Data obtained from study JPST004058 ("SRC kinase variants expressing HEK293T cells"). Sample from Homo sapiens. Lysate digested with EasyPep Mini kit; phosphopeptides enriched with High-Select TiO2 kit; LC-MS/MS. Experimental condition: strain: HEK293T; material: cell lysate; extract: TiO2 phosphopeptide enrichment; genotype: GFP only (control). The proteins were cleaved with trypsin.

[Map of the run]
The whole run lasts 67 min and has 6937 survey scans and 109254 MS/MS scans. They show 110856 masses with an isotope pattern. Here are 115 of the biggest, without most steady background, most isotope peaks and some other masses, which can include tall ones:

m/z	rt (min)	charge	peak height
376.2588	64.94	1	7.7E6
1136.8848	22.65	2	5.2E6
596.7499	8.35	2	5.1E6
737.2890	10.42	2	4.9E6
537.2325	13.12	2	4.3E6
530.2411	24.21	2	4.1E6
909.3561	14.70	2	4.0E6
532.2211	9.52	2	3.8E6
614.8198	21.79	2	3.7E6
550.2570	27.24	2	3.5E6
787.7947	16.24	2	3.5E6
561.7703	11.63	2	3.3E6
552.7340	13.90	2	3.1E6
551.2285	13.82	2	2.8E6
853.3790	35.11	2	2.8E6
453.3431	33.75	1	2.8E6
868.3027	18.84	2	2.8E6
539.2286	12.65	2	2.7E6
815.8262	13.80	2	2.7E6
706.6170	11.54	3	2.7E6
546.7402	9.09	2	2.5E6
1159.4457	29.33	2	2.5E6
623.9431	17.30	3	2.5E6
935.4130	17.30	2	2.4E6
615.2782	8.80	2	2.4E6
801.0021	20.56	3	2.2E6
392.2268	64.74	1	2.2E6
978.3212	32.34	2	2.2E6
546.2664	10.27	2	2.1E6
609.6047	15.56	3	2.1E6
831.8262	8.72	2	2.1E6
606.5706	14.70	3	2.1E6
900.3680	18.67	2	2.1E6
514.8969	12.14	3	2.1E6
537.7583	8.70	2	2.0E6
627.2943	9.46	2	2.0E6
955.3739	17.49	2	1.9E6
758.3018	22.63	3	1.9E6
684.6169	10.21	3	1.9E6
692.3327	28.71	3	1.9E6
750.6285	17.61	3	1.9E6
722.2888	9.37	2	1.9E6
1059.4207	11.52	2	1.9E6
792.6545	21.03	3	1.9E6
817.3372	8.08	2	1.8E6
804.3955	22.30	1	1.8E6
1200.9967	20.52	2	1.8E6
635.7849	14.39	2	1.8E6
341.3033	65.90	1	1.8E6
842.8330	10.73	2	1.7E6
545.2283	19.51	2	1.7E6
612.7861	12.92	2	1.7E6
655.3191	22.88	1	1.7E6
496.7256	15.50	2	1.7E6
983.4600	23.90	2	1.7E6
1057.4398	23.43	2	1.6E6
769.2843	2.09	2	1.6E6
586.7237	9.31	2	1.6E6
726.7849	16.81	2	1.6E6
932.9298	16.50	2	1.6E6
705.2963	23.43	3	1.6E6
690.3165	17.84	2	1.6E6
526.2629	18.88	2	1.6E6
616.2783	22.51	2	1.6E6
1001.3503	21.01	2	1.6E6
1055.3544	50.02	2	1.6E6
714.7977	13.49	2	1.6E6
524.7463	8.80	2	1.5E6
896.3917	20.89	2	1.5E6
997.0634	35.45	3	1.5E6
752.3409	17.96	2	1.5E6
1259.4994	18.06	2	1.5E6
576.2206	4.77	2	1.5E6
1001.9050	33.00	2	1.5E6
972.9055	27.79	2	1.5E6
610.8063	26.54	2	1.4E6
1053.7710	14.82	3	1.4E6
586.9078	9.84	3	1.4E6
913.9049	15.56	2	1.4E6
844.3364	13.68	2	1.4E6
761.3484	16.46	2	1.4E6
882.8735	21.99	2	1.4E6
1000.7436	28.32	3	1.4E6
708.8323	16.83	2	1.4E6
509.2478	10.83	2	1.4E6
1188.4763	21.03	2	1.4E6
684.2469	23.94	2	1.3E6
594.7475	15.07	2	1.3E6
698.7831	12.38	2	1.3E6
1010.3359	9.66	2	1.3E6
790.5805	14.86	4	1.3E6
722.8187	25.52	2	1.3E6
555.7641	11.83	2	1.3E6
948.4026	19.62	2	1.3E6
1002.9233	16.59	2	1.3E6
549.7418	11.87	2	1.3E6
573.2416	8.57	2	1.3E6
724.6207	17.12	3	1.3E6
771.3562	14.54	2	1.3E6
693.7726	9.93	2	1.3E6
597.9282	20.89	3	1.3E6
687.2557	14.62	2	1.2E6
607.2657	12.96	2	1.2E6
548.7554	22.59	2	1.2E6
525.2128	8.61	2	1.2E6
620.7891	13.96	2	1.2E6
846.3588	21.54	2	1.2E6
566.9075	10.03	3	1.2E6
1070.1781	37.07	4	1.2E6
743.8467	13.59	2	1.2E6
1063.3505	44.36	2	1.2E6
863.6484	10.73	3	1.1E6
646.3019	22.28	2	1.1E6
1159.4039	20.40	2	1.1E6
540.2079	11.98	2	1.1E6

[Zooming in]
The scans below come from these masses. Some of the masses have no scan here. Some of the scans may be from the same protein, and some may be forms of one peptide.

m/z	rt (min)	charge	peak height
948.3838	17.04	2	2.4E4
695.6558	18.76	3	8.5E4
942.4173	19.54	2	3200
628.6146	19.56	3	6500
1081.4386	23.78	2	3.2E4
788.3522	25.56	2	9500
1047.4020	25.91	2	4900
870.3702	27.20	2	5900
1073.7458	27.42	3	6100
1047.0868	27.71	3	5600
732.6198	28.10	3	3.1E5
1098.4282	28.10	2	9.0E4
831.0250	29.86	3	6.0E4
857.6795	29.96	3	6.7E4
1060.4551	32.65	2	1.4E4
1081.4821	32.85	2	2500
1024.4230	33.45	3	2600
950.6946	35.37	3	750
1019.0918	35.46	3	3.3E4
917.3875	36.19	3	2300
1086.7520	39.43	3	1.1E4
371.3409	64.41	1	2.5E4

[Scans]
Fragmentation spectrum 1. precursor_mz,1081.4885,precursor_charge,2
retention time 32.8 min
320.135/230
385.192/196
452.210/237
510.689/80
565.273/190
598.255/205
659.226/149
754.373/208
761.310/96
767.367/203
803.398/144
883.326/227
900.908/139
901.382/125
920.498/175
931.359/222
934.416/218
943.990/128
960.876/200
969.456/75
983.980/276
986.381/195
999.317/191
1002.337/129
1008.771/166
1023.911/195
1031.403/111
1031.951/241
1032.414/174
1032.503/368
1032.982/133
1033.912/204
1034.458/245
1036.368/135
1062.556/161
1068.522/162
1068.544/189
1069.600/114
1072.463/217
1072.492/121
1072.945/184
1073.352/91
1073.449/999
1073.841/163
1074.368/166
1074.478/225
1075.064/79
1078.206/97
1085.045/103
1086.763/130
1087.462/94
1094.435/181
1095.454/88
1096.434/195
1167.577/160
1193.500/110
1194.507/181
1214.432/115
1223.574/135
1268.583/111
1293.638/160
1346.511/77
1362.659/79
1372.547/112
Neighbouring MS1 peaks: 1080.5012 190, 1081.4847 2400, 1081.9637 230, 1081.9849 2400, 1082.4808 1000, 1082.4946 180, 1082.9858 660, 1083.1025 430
Match: VPLSNENSQVPQS(ph)PEDWR, probability 0.90
From: Abnormal spindle-like microcephaly-associated protein (ASPM, Q8IZT6)
Interpreted peaks: 754.373 b7, 934.416 y16-H3PO4²⁺, 969.456 b9, 1031.951 y17²⁺, 1032.503 p-H3PO4²⁺, 1068.522 b10, 1072.463 p-H2O²⁺, 1094.435 y8, 1193.500 y9, 1223.574 y10-H3PO4, 1293.638 b12, 1362.659 b13-H3PO4

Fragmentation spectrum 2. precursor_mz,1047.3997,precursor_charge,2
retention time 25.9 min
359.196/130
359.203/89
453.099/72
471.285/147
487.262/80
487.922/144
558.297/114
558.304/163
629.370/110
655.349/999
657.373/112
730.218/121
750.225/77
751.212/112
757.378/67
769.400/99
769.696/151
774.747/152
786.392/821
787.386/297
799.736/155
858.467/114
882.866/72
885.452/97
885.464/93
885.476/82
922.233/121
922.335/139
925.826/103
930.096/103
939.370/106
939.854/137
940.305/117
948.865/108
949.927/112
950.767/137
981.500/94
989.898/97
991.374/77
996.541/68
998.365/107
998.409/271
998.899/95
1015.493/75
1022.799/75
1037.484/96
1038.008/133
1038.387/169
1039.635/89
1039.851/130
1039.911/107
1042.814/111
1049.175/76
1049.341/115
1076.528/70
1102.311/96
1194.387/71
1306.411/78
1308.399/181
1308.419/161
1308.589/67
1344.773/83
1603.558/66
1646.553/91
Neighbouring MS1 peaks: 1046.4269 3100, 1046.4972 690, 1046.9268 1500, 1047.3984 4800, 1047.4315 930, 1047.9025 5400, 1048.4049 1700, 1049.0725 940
Match: NTSS(ph)DNS(ph)DVEVMPAQSPR, probability 0.45; NTS(ph)SDNS(ph)DVEVMPAQSPR, probability 0.20; NTS(ph)S(ph)DNSDVEVMPAQSPR, probability 0.10; NT(ph)SSDNS(ph)DVEVMPAQSPR, probability 0.05
From: Chromodomain-helicase-DNA-binding protein 8 (CHD8, Q9HCK8)
Interpreted peaks under the best match: 359.203 y3, 453.099 b4-NH3, 487.262 y4, 558.297 y5, 655.349 y6, 786.392 y7, 885.464 y8, 939.854 y16²⁺, 998.409 p-H3PO4²⁺, 1038.387 p-H2O²⁺, 1308.399 b11

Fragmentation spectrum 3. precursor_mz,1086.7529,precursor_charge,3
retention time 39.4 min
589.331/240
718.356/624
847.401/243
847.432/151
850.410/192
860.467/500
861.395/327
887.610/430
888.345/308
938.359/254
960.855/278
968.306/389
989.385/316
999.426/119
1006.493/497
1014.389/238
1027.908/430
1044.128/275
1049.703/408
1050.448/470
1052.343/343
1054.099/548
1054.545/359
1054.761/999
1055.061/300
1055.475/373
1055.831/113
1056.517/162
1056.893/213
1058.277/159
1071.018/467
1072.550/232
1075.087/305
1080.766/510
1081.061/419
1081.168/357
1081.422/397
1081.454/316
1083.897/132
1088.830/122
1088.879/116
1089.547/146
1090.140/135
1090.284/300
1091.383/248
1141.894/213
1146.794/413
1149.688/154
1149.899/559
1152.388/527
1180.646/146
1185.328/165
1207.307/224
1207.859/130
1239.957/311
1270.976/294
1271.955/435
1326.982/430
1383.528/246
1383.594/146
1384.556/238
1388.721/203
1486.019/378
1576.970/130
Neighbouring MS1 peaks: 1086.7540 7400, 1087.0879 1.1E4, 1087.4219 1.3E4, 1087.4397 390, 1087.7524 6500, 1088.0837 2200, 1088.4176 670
Match: TEQDHYETDYTTGGES(ph)C(cam)DELEEDWIR, probability 0.30; T(ph)EQDHYETDYTTGGESC(cam)DELEEDWIR, probability 0.10; TEQDHYETDY(ph)TTGGESC(cam)DELEEDWIR, probability 0.05; TEQDHY(ph)ETDYTTGGESC(cam)DELEEDWIR, probability 0.05
From: Occludin (OCLN, Q16625), if the peptide is right
Interpreted peaks under the best match: 718.356 y5, 847.401 y6, 938.359 y15²⁺, 1054.099 p-H3PO4³⁺, 1080.766 p-H2O³⁺, 1081.061 p-NH3³⁺, 1149.899 b19²⁺, 1326.982 b22-NH3²⁺, 1383.528 b11, 1486.019 b24²⁺

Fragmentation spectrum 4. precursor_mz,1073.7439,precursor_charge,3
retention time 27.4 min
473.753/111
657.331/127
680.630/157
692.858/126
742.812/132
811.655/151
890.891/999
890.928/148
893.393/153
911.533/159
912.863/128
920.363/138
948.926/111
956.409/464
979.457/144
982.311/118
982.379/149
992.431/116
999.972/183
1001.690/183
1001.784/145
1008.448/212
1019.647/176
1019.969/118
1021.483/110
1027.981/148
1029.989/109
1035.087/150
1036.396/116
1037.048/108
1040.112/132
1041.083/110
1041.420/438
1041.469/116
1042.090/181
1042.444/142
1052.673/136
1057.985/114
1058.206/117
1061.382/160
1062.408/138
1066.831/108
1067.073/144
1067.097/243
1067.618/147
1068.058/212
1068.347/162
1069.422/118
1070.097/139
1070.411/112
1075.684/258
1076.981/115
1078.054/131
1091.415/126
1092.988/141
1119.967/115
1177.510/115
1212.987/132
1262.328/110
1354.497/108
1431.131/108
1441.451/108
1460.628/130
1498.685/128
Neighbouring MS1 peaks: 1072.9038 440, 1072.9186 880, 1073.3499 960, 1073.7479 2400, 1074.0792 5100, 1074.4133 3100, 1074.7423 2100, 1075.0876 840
Match: no peptide assigned

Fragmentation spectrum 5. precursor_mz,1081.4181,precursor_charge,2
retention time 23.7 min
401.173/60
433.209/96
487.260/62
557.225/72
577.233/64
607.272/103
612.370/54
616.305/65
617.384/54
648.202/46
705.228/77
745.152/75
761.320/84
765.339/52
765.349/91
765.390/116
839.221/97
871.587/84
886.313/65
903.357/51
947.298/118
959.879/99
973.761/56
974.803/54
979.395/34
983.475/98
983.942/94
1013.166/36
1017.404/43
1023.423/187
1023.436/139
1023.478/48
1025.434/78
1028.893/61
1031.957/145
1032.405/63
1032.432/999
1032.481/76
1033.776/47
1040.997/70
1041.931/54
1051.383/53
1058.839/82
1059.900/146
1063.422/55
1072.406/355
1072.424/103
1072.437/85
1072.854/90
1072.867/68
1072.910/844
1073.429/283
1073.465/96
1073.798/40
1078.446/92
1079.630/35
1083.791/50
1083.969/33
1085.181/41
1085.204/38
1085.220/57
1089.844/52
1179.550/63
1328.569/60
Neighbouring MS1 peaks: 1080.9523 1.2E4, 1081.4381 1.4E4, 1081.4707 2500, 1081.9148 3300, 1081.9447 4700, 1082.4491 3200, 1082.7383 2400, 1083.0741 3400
Match: ERDHS(ph)PTPSVFNS(ph)DEER, probability 0.40; ERDHS(ph)PTPS(ph)VFNSDEER, probability 0.15
From: Pre-mRNA 3'-end-processing factor FIP1 (FIP1L1, Q6UN15), if the peptide is right
Interpreted peaks under the best match: 401.173 b3, 433.209 y3, 705.228 b5, 886.313 b7-NH3, 1032.432 p-H3PO4²⁺, 1072.406 p-H2O²⁺, 1072.910 p-NH3²⁺

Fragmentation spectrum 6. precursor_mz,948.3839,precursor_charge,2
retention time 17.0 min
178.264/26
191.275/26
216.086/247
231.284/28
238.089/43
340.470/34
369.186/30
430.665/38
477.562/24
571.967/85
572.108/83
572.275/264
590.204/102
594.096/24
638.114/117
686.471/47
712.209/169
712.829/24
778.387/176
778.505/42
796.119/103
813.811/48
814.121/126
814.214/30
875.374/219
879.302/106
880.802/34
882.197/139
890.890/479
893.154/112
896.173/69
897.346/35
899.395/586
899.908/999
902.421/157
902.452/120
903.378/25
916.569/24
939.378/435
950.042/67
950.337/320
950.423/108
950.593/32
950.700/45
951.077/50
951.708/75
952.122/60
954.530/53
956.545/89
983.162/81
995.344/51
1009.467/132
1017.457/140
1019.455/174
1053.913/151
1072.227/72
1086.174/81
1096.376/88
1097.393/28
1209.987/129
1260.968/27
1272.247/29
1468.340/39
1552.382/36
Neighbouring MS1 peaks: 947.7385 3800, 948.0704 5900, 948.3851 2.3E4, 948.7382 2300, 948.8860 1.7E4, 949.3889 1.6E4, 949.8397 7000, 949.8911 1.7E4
Match: S(ph)SSTRS(ph)IDTQTPGGADR, probability 0.15; S(ph)SS(ph)TRSIDTQTPGGADR, probability 0.10; S(ph)S(ph)STRSIDTQTPGGADR, probability 0.10; S(ph)SST(ph)RSIDTQTPGGADR, probability 0.05
From: Protein FAM117B (FAM117B, Q6P1L5), if the peptide is right
Interpreted peaks under the best match: 572.275 y6, 879.302 b7, 899.395 p-H3PO4²⁺, 902.421 y9, 939.378 p-H2O²⁺, 1017.457 y10

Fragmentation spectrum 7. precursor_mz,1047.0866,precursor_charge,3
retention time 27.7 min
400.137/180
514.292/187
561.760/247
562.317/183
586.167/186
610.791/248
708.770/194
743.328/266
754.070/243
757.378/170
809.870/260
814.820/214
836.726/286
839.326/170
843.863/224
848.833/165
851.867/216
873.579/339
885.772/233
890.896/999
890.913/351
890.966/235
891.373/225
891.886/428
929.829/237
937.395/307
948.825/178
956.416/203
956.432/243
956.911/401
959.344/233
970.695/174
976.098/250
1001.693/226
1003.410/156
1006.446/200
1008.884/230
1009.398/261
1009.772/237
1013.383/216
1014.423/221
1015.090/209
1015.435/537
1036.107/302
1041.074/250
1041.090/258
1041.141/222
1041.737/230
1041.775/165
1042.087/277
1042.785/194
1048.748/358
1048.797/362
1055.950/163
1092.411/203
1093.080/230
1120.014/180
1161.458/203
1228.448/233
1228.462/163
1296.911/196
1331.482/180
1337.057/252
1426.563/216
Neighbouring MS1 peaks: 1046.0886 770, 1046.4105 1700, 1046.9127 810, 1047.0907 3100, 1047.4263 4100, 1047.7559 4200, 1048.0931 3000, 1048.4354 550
Match: NTSS(ph)DNSDVEVMPAQS(ph)PREDEESSIQK, probability 0.20; NTS(ph)SDNSDVEVMPAQS(ph)PREDEESSIQK, probability 0.10; NT(ph)SSDNSDVEVMPAQS(ph)PREDEESSIQK, probability 0.05; NTSSDNS(ph)DVEVMPAQS(ph)PREDEESSIQK, probability 0.05
From: Chromodomain-helicase-DNA-binding protein 8 (CHD8, Q9HCK8), if the peptide is right
Interpreted peaks under the best match: 562.317 y5, 610.791 y10²⁺, 890.896 y15²⁺, 956.416 y16²⁺, 956.911 y16²⁺ isotope, 1014.423 p-H3PO4³⁺, 1041.090 p-H2O³⁺, 1120.014 y19²⁺, 1228.448 b11

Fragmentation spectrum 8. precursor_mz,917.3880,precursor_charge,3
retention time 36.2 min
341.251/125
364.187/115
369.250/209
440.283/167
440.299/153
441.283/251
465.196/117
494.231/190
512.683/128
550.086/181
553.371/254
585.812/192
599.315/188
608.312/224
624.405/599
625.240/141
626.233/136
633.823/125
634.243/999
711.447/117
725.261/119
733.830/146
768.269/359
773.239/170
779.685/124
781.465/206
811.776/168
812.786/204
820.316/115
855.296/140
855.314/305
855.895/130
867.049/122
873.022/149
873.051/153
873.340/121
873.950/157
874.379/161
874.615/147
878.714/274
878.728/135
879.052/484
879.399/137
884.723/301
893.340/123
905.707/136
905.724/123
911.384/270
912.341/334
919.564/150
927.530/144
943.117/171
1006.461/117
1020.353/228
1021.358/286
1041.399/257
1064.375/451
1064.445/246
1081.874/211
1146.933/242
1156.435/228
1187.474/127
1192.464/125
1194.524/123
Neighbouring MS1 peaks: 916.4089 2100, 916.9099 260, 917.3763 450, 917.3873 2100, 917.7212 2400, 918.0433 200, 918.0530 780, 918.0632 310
Match: LAALALASSENSSS(ph)TPEEC(cam)EEMSEK, probability 0.35; LAALALASSENSSST(ph)PEEC(cam)EEMSEK, probability 0.30; LAALALASSENSS(ph)STPEEC(cam)EEMSEK, probability 0.20; LAALALASSENS(ph)SSTPEEC(cam)EEMSEK, probability 0.10
From: Nucleolar protein 56 (NOP56, O00567)
Interpreted peaks under the best match: 369.250 b4, 440.283 b5, 494.231 y4, 512.683 y8-NH3²⁺, 553.371 b6, 624.405 b7, 625.240 y10-H2O²⁺, 634.243 y10²⁺, 711.447 b8, 768.269 y12²⁺, 811.776 y13²⁺, 855.296 y14²⁺, 884.723 p-H3PO4³⁺, 911.384 p-H2O³⁺, 912.341 y7, 927.530 b10, 1020.353 y17²⁺, 1041.399 y8, 1146.933 y20-H2O²⁺

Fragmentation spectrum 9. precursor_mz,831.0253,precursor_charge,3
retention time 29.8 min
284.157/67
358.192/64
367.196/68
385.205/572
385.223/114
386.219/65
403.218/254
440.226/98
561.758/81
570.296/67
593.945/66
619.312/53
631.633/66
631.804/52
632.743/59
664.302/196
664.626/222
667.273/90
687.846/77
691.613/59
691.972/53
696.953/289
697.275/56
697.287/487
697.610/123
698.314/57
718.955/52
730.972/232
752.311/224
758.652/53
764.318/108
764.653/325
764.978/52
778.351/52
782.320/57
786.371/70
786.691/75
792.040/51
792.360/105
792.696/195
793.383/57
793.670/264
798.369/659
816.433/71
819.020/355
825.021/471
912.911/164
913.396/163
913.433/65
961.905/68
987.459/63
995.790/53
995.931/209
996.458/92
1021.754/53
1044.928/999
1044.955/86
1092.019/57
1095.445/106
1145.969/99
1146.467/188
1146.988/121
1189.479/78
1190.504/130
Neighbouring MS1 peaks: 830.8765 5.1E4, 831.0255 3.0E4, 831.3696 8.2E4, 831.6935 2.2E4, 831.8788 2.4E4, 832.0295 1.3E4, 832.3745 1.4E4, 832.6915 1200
Match: LSTTPS(ph)PTSS(ph)LHEDGVEDFRR, probability 0.40; LSTTPS(ph)PTS(ph)SLHEDGVEDFRR, probability 0.30; LSTTPS(ph)PT(ph)SSLHEDGVEDFRR, probability 0.10
From: TOX high mobility group box family member 4 (TOX4, O94842)
Interpreted peaks under the best match: 284.157 b3-H2O, 385.205 b4-H2O, 403.218 b4, 561.758 y9²⁺, 667.273 b6, 764.318 b7, 798.369 p-H3PO4³⁺, 825.021 p-H2O³⁺, 912.911 y15²⁺, 995.931 y17-H3PO4²⁺, 1044.928 y17²⁺, 1095.445 y18²⁺, 1145.969 y19²⁺, 1146.467 y19²⁺ isotope, 1189.479 y20²⁺

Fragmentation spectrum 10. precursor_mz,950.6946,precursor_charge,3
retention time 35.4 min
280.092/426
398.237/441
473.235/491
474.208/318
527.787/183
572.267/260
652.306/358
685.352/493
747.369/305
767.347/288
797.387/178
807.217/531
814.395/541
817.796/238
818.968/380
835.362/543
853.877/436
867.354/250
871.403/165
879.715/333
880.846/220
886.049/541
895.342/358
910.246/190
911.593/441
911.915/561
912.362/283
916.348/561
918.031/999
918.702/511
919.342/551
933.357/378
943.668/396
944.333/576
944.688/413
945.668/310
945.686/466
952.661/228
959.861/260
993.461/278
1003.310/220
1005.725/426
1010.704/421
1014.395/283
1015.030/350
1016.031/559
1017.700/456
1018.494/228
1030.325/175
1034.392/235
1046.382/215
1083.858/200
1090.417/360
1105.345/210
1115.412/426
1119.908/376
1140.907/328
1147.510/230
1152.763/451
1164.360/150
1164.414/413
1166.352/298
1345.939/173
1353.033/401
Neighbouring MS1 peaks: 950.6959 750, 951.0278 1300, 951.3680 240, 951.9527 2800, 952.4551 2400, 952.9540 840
Match: GQDTVAIEGFTDEEDT(ph)ES(ph)GGEGQYR, probability 0.75; GQDTVAIEGFT(ph)DEEDTES(ph)GGEGQYR, probability 0.10
From: Glutamine and serine-rich protein 1 (QSER1, Q2KHR3)
Interpreted peaks under the best match: 572.267 b6, 652.306 y5, 685.352 b7, 814.395 b8, 835.362 y8-H3PO4, 871.403 b9, 918.031 p-H3PO4³⁺, 933.357 y8, 944.688 p-H2O³⁺, 1018.494 b10, 1034.392 y18-H3PO4²⁺

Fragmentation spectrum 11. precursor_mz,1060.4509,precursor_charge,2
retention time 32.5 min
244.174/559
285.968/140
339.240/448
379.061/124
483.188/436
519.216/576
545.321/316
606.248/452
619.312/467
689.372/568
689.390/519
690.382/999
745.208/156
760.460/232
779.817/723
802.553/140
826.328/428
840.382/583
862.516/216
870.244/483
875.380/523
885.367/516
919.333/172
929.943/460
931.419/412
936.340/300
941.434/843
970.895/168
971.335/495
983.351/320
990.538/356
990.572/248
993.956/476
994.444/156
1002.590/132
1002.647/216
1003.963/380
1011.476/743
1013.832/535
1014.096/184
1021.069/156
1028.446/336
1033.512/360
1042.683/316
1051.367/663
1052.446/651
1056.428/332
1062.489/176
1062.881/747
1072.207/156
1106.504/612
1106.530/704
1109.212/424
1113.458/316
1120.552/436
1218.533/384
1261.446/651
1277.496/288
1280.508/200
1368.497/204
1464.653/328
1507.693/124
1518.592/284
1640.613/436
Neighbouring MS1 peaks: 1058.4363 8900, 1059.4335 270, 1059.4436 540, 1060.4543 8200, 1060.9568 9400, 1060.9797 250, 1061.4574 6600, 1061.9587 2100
Match: EELM(ox)S(ph)SDLEETAGSTSIPK, probability 0.30; EELM(ox)SSDLEET(ph)AGSTSIPK, probability 0.15; EELM(ox)SS(ph)DLEETAGSTSIPK, probability 0.10; EELM(ox)SSDLEETAGS(ph)TSIPK, probability 0.05
From: Nucleolar protein 56 (NOP56, O00567), if the peptide is right
Interpreted peaks under the best match: 339.240 y3-H2O, 519.216 b4, 545.321 y5, 689.390 y7, 870.244 b7-H2O, 931.419 y17²⁺, 983.351 b8-H2O, 1011.476 p-H3PO4²⁺

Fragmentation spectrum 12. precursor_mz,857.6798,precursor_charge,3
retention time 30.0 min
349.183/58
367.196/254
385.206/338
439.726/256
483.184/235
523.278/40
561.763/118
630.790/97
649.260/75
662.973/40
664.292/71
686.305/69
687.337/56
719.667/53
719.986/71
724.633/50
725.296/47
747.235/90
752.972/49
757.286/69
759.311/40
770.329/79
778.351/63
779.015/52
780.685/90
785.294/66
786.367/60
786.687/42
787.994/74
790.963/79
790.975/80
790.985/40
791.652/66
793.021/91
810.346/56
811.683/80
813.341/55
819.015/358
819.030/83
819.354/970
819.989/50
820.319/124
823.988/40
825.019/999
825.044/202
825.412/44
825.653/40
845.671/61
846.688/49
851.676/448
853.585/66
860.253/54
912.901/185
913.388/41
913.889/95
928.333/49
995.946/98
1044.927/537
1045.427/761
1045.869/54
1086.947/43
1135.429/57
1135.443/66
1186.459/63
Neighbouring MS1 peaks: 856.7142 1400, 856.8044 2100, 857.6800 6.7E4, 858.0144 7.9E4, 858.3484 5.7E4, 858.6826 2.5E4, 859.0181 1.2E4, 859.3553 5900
Match: LSTT(ph)PS(ph)PTSS(ph)LHEDGVEDFRR, probability 0.60; LS(ph)TTPS(ph)PTSS(ph)LHEDGVEDFRR, probability 0.10; LSTT(ph)PS(ph)PTS(ph)SLHEDGVEDFRR, probability 0.10
From: TOX high mobility group box family member 4 (TOX4, O94842), if the peptide is right
Interpreted peaks under the best match: 385.206 b4-H3PO4, 439.726 y7²⁺, 483.184 b4, 561.763 y9²⁺, 649.260 b6-H3PO4, 747.235 b6, 757.286 y18³⁺, 770.329 y12²⁺, 790.975 y19³⁺, 825.019 p-H3PO4³⁺, 851.676 p-H2O³⁺, 912.901 y15²⁺, 995.946 y17-H3PO4²⁺, 1044.927 y17²⁺, 1045.427 y17²⁺ isotope, 1135.429 y18²⁺

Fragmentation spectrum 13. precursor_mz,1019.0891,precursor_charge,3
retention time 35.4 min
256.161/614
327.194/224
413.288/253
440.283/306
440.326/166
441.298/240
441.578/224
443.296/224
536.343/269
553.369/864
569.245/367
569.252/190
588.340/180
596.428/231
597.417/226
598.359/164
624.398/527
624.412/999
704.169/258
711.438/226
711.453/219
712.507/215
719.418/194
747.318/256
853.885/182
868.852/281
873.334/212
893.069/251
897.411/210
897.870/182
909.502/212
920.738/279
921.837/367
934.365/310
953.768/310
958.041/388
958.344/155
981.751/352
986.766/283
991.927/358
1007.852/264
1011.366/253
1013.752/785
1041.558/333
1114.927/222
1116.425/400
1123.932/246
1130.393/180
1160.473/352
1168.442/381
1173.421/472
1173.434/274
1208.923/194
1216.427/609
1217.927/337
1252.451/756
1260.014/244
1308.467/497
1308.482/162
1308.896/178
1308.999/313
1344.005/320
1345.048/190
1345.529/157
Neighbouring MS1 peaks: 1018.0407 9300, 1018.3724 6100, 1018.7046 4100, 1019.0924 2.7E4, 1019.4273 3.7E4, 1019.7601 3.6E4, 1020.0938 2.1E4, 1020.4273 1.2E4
Match: LAALALASSENSSS(ph)T(ph)PEEC(cam)EEMSEKPK, probability 0.25; LAALALASSENSS(ph)ST(ph)PEEC(cam)EEMSEKPK, probability 0.15; LAALALASSENS(ph)SST(ph)PEEC(cam)EEMSEKPK, probability 0.15; LAALALASSENSS(ph)S(ph)TPEEC(cam)EEMSEKPK, probability 0.10
From: Nucleolar protein 56 (NOP56, O00567), if the peptide is right
Interpreted peaks under the best match: 256.161 b3, 440.283 b5, 553.369 b6, 569.252 y9²⁺, 588.340 y5, 624.412 b7, 711.438 b8, 909.502 b10-H2O, 1007.852 y16²⁺, 1041.558 b11, 1123.932 y19-H3PO4²⁺, 1216.427 y20²⁺, 1308.482 y22²⁺, 1344.005 y23²⁺

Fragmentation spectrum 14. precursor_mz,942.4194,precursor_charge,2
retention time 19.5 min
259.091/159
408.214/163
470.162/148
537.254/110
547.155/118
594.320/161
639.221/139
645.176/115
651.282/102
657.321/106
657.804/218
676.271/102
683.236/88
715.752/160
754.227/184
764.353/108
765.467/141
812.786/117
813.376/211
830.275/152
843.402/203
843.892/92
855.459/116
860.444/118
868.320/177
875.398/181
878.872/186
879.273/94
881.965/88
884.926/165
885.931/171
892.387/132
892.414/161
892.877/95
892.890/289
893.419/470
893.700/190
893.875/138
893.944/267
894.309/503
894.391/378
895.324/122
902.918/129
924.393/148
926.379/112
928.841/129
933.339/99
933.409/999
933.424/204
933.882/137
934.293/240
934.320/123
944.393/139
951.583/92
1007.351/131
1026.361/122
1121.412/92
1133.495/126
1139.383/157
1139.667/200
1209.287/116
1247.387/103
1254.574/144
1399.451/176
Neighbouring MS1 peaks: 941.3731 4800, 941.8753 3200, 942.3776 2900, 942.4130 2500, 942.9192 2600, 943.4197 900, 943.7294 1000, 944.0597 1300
Match: EEPVSSGPEEAVGKSSS(ph)K, probability 0.20; EEPVSSGPEEAVGKS(ph)SSK, probability 0.20; EEPVSSGPEEAVGKSS(ph)SK, probability 0.15
From: Nucleolar protein 56 (NOP56, O00567), if the peptide is right
Interpreted peaks under the best match: 259.091 b2, 470.162 y4-H2O, 813.376 y16²⁺, 843.402 y8, 893.419 p-H3PO4²⁺, 894.391 b9-H2O, 933.409 p-H2O²⁺

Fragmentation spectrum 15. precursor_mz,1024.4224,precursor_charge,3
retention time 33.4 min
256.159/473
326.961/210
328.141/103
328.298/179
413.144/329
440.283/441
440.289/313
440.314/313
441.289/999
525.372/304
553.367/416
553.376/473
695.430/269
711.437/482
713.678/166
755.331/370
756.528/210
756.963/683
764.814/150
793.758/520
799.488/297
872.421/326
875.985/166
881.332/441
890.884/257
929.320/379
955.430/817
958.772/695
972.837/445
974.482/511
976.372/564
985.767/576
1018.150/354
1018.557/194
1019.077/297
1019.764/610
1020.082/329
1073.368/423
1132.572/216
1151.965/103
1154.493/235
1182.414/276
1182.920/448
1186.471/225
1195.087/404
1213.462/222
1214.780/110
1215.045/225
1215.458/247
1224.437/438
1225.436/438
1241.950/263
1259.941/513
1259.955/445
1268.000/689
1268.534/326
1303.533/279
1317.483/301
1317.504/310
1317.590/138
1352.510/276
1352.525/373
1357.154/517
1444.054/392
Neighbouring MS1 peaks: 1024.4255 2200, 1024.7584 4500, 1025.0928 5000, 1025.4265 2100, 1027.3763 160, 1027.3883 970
Match: LAALALASSENSSST(ph)PEEC(cam)EEM(ox)S(ph)EKPK, probability 0.10; LAALALASSENSSS(ph)T(ph)PEEC(cam)EEM(ox)SEKPK, probability 0.05; LAALALASSENSSS(ph)TPEEC(cam)EEM(ox)S(ph)EKPK, probability 0.05; LAALALASSENSS(ph)ST(ph)PEEC(cam)EEM(ox)SEKPK, probability 0.05
From: Nucleolar protein 56 (NOP56, O00567), if the peptide is right
Interpreted peaks under the best match: 440.289 b5, 525.372 a6, 553.367 b6, 711.437 b8, 1215.458 y9-H2O, 1224.437 y20²⁺, 1259.941 y21²⁺, 1444.054 y25²⁺

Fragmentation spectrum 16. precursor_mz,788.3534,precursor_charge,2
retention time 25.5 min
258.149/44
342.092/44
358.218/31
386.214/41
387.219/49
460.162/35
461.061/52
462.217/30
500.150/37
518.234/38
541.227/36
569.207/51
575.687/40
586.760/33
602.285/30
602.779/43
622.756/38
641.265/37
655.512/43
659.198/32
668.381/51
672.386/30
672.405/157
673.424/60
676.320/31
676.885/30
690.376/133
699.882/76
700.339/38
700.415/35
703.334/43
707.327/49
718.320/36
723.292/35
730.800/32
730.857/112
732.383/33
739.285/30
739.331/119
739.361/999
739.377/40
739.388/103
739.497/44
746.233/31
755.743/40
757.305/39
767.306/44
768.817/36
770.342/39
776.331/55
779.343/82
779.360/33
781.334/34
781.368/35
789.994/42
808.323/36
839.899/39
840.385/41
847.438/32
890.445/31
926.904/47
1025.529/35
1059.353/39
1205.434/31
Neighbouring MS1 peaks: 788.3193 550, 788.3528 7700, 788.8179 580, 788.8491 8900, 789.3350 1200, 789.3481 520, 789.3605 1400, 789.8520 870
Match: TRQPS(ph)SS(ph)PSSIIR, probability 0.30; TRQPSS(ph)S(ph)PSSIIR, probability 0.20
From: Protein FAM117B (FAM117B, Q6P1L5), if the peptide is right
Interpreted peaks under the best match: 358.218 a3, 386.214 b3, 672.405 y6, 739.361 p-H3PO4²⁺, 779.343 p-H2O²⁺

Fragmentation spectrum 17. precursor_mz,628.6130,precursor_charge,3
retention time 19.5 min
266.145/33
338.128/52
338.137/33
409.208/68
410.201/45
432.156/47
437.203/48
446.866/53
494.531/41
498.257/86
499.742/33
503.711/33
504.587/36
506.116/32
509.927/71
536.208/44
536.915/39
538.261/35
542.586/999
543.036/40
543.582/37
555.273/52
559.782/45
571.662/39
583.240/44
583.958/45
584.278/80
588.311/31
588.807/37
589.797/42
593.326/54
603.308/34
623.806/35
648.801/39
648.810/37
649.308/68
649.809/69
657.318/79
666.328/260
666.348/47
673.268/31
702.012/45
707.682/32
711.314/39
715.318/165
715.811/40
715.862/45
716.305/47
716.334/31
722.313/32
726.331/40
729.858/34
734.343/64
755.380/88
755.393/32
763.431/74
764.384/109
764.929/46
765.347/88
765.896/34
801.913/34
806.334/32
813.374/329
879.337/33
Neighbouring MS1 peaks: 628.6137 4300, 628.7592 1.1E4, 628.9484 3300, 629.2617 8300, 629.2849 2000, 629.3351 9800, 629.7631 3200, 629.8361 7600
Match: EEPVSS(ph)GPEEAVGKSSSK, probability 0.50; EEPVS(ph)SGPEEAVGKSSSK, probability 0.40
From: Nucleolar protein 56 (NOP56, O00567)
Interpreted peaks under the best match: 338.137 b3-H2O, 437.203 b4-H2O, 542.586 y16³⁺, 593.326 y6, 666.328 y14-H3PO4²⁺, 715.318 y14²⁺, 715.862 y15-H3PO4²⁺, 763.431 y8, 764.384 y16-H3PO4²⁺, 765.347 b8-H3PO4, 813.374 y16²⁺

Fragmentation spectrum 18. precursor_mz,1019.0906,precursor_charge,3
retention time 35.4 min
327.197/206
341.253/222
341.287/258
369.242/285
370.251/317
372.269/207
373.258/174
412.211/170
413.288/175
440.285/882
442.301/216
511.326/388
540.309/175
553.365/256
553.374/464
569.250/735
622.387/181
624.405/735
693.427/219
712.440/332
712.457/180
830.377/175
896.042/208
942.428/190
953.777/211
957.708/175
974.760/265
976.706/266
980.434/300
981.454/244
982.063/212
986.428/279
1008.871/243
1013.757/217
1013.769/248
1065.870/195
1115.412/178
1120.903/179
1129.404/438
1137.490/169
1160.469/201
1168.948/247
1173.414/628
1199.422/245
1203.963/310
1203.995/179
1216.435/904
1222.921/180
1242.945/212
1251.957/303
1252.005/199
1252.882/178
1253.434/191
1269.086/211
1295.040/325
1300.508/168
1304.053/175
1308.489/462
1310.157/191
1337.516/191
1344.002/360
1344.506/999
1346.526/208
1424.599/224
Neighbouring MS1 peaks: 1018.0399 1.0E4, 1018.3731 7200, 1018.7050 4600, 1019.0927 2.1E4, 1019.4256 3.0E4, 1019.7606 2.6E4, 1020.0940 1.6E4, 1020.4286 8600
Match: LAALALASSENSSS(ph)T(ph)PEEC(cam)EEMSEKPK, probability 0.15; LAALALASSENSS(ph)ST(ph)PEEC(cam)EEMSEKPK, probability 0.10; LAALALASSENS(ph)SST(ph)PEEC(cam)EEMSEKPK, probability 0.10; LAALALASSENSS(ph)S(ph)TPEEC(cam)EEMSEKPK, probability 0.05
From: Nucleolar protein 56 (NOP56, O00567), if the peptide is right
Interpreted peaks under the best match: 341.253 a4, 369.242 b4, 440.285 b5, 553.374 b6, 569.250 y9²⁺, 624.405 b7, 693.427 b8-H2O, 986.428 p-H3PO4³⁺, 1120.903 y18-NH3²⁺, 1129.404 y18²⁺, 1137.490 y9, 1216.435 y20²⁺, 1242.945 y21-H2O²⁺, 1251.957 y21²⁺, 1295.040 y23-H3PO4²⁺, 1308.489 y22²⁺, 1344.002 y23²⁺, 1344.506 y23²⁺ isotope

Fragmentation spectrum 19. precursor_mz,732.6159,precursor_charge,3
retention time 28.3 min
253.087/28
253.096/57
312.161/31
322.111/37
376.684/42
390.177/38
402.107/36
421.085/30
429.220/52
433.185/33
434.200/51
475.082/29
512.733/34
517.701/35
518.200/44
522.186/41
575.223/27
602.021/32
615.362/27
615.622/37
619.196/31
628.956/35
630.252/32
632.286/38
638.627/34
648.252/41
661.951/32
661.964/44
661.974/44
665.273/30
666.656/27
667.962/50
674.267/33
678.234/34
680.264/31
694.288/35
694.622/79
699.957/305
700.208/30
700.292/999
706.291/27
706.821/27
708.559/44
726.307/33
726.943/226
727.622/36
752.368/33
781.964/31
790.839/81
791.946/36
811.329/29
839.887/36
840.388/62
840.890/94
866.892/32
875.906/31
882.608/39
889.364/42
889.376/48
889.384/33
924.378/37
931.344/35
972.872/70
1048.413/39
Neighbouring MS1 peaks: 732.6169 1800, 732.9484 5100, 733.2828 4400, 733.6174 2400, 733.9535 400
Match: DHS(ph)PTPSVFNS(ph)DEERYR, probability 0.85
From: Pre-mRNA 3'-end-processing factor FIP1 (FIP1L1, Q6UN15)
Interpreted peaks: 253.096 b2, 312.161 y4²⁺, 322.111 b3-H3PO4, 376.684 y5²⁺, 434.200 y6²⁺, 517.701 y7²⁺, 518.200 y7²⁺ isotope, 648.252 y9²⁺, 699.957 p-H3PO4³⁺, 726.943 p-NH3³⁺, 752.368 y5, 839.887 y14-H3PO4²⁺, 840.388 y14-H3PO4²⁺ isotope, 840.890 y14-H3PO4²⁺ 2nd isotope, 1048.413 b9

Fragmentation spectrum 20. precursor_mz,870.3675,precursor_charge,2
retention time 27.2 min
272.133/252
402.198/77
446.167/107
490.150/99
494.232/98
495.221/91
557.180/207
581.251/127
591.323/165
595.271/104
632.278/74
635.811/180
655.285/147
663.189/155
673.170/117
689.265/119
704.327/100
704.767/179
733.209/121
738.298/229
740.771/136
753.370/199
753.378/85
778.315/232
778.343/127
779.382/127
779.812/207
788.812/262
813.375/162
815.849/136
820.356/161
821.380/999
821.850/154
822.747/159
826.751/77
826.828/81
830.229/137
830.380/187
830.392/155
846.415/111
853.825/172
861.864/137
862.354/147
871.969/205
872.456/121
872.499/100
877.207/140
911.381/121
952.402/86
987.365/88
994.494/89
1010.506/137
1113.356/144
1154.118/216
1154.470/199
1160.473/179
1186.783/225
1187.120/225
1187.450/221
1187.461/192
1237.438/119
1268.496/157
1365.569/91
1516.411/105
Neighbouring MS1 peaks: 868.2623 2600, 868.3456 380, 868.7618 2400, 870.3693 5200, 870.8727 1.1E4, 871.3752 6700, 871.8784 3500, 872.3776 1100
Match: RDSGS(ph)FEQYSENIK, probability 0.50; RDS(ph)GSFEQYSENIK, probability 0.40
From: Abnormal spindle-like microcephaly-associated protein (ASPM, Q8IZT6)
Interpreted peaks under the best match: 272.133 b2, 632.278 b6-H3PO4, 740.771 b12²⁺, 753.378 y6, 788.812 b13-NH3²⁺, 821.380 p-H3PO4²⁺, 861.864 p-NH3²⁺, 987.365 b8, 1237.438 b10, 1268.496 b11-H3PO4

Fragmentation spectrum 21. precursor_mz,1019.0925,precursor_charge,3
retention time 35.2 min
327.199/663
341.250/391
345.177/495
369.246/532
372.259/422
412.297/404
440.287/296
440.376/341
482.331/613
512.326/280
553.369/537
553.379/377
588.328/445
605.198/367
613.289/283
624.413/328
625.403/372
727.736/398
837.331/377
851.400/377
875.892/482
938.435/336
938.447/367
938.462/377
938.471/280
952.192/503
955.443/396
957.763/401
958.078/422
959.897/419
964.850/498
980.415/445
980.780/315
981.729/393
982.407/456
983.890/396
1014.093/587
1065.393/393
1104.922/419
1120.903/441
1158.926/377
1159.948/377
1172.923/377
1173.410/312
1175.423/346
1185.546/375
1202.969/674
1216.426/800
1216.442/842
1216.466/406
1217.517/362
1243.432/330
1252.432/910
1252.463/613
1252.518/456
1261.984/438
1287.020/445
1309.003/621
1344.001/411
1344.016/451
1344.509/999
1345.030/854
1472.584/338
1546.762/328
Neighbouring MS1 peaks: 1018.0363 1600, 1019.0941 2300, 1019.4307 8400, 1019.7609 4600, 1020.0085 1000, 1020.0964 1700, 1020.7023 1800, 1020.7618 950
Match: LAALALASSENSSS(ph)T(ph)PEEC(cam)EEMSEKPK, probability 0.15; LAALALASSENSS(ph)ST(ph)PEEC(cam)EEMSEKPK, probability 0.10; LAALALASSENS(ph)SST(ph)PEEC(cam)EEMSEKPK, probability 0.10; LAALALASSENSS(ph)S(ph)TPEEC(cam)EEMSEKPK, probability 0.10
From: Nucleolar protein 56 (NOP56, O00567), if the peptide is right
Interpreted peaks under the best match: 345.177 internal SEK, 369.246 b4, 372.259 y3, 440.287 b5, 553.369 b6, 588.328 y5, 624.413 b7, 837.331 y13²⁺, 1120.903 y18-NH3²⁺, 1172.923 y19²⁺, 1202.969 y21-H3PO4²⁺, 1216.426 y20²⁺, 1243.432 y21-NH3²⁺, 1344.016 y23²⁺, 1344.509 y23²⁺ isotope

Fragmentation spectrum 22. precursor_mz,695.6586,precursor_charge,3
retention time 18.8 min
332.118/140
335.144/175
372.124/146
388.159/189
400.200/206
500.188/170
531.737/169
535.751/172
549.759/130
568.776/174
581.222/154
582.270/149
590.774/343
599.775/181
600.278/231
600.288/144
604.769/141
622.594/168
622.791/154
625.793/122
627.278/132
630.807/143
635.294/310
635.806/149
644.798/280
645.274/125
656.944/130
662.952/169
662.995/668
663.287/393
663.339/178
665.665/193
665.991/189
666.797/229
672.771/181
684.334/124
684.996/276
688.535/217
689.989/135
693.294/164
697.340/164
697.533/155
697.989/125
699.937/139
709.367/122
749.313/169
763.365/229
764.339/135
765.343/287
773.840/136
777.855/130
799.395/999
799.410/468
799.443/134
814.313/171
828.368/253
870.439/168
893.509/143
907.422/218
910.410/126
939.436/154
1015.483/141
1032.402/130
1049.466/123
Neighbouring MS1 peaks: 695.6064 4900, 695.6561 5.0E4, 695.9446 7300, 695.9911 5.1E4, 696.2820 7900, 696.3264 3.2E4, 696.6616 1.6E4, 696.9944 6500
Match: DRVGQGWSYS(ph)AVQDIPAR, probability 0.65; DRVGQGWS(ph)YSAVQDIPAR, probability 0.15; DRVGQGWSY(ph)SAVQDIPAR, probability 0.10
From: Ryanodine receptor 1 (RYR1, P21817)
Interpreted peaks under the best match: 400.200 b7²⁺, 600.278 y10²⁺, 644.798 b12-H3PO4²⁺, 662.995 p-H3PO4³⁺, 689.989 p-NH3³⁺, 749.313 b13-NH3²⁺, 765.343 y13²⁺, 799.395 b7, 907.422 y16²⁺, 1049.466 b9

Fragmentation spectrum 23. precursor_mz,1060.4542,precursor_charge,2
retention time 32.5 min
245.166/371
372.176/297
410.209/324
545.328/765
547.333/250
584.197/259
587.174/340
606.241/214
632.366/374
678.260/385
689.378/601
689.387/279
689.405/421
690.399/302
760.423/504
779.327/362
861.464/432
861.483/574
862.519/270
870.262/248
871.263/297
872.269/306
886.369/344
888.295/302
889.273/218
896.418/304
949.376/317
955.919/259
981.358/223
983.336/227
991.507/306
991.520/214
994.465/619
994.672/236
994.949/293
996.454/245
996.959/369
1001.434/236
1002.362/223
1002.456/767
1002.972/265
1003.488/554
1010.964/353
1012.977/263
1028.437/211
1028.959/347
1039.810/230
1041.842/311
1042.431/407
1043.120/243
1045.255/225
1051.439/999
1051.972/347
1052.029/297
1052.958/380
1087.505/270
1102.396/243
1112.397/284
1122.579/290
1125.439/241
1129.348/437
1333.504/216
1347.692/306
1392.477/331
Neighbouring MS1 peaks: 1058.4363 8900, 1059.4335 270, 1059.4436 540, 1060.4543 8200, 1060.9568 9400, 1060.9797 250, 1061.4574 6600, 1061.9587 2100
Match: EELM(ox)S(ph)SDLEETAGSTSIPK, probability 0.50; EELM(ox)SS(ph)DLEETAGSTSIPK, probability 0.40
From: Nucleolar protein 56 (NOP56, O00567)
Interpreted peaks under the best match: 372.176 b3, 545.328 y5, 632.366 y6, 689.387 y7, 760.423 y8, 861.464 y9, 870.262 b7-H2O, 983.336 b8-H2O, 1051.439 p-H2O²⁺, 1112.397 b9-H2O

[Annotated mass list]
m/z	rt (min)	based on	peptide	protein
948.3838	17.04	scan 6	S(ph)SSTRS(ph)IDTQTPGGADR (only a guess)	FAM117B, if the peptide is right
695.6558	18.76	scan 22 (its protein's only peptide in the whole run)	DRVGQGWSYS(ph)AVQDIPAR (site uncertain)	RYR1 (rests on one peptide)
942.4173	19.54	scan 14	EEPVSSGPEEAVGKSSS(ph)K (only a guess)	NOP56, if the peptide is right
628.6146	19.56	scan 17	EEPVSS(ph)GPEEAVGKSSSK (site uncertain)	NOP56
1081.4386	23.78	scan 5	ERDHS(ph)PTPSVFNS(ph)DEER (only a guess)	FIP1L1, if the peptide is right
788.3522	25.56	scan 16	TRQPS(ph)SS(ph)PSSIIR (only a guess)	FAM117B, if the peptide is right
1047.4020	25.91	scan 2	NTSS(ph)DNS(ph)DVEVMPAQSPR (site uncertain)	CHD8
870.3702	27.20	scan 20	RDSGS(ph)FEQYSENIK (site uncertain)	ASPM
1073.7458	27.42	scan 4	unassigned	-
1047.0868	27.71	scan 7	NTSS(ph)DNSDVEVMPAQS(ph)PREDEESSIQK (only a guess)	CHD8, if the peptide is right
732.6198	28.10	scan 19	DHS(ph)PTPSVFNS(ph)DEERYR	FIP1L1
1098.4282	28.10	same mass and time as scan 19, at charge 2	DHS(ph)PTPSVFNS(ph)DEERYR	FIP1L1
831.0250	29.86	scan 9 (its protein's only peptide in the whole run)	LSTTPS(ph)PTSS(ph)LHEDGVEDFRR (site uncertain)	TOX4 (rests on one peptide)
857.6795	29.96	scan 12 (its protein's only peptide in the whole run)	LSTT(ph)PS(ph)PTSS(ph)LHEDGVEDFRR (uncertain)	TOX4, if the peptide is right (rests on one peptide)
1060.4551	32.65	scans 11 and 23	EELM(ox)S(ph)SDLEETAGSTSIPK (site uncertain)	NOP56
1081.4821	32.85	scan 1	VPLSNENSQVPQS(ph)PEDWR	ASPM
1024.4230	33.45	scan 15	LAALALASSENSSST(ph)PEEC(cam)EEM(ox)S(ph)EKPK (only a guess)	NOP56, if the peptide is right
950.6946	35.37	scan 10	GQDTVAIEGFTDEEDT(ph)ES(ph)GGEGQYR (site uncertain)	QSER1
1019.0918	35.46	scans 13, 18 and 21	LAALALASSENSSS(ph)T(ph)PEEC(cam)EEMSEKPK (only a guess)	NOP56, if the peptide is right
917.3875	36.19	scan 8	LAALALASSENSSS(ph)TPEEC(cam)EEMSEK (site uncertain)	NOP56
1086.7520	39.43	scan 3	TEQDHYETDYTTGGES(ph)C(cam)DELEEDWIR (only a guess)	OCLN, if the peptide is right
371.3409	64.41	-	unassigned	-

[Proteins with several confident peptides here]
- Scans 1 and 20: 2 peptides of Abnormal spindle-like microcephaly-associated protein (ASPM, Q8IZT6). These scans cover residues 413-430 and 1101-1114 of its 3477 residues.
- Scans 8, 17 and 23: 3 peptides of Nucleolar protein 56 (NOP56, O00567). These scans cover residues 454-478, 515-533 and 565-582 of its 594 residues. Scans 11, 13, 14, 15, 18 and 21 may belong here too.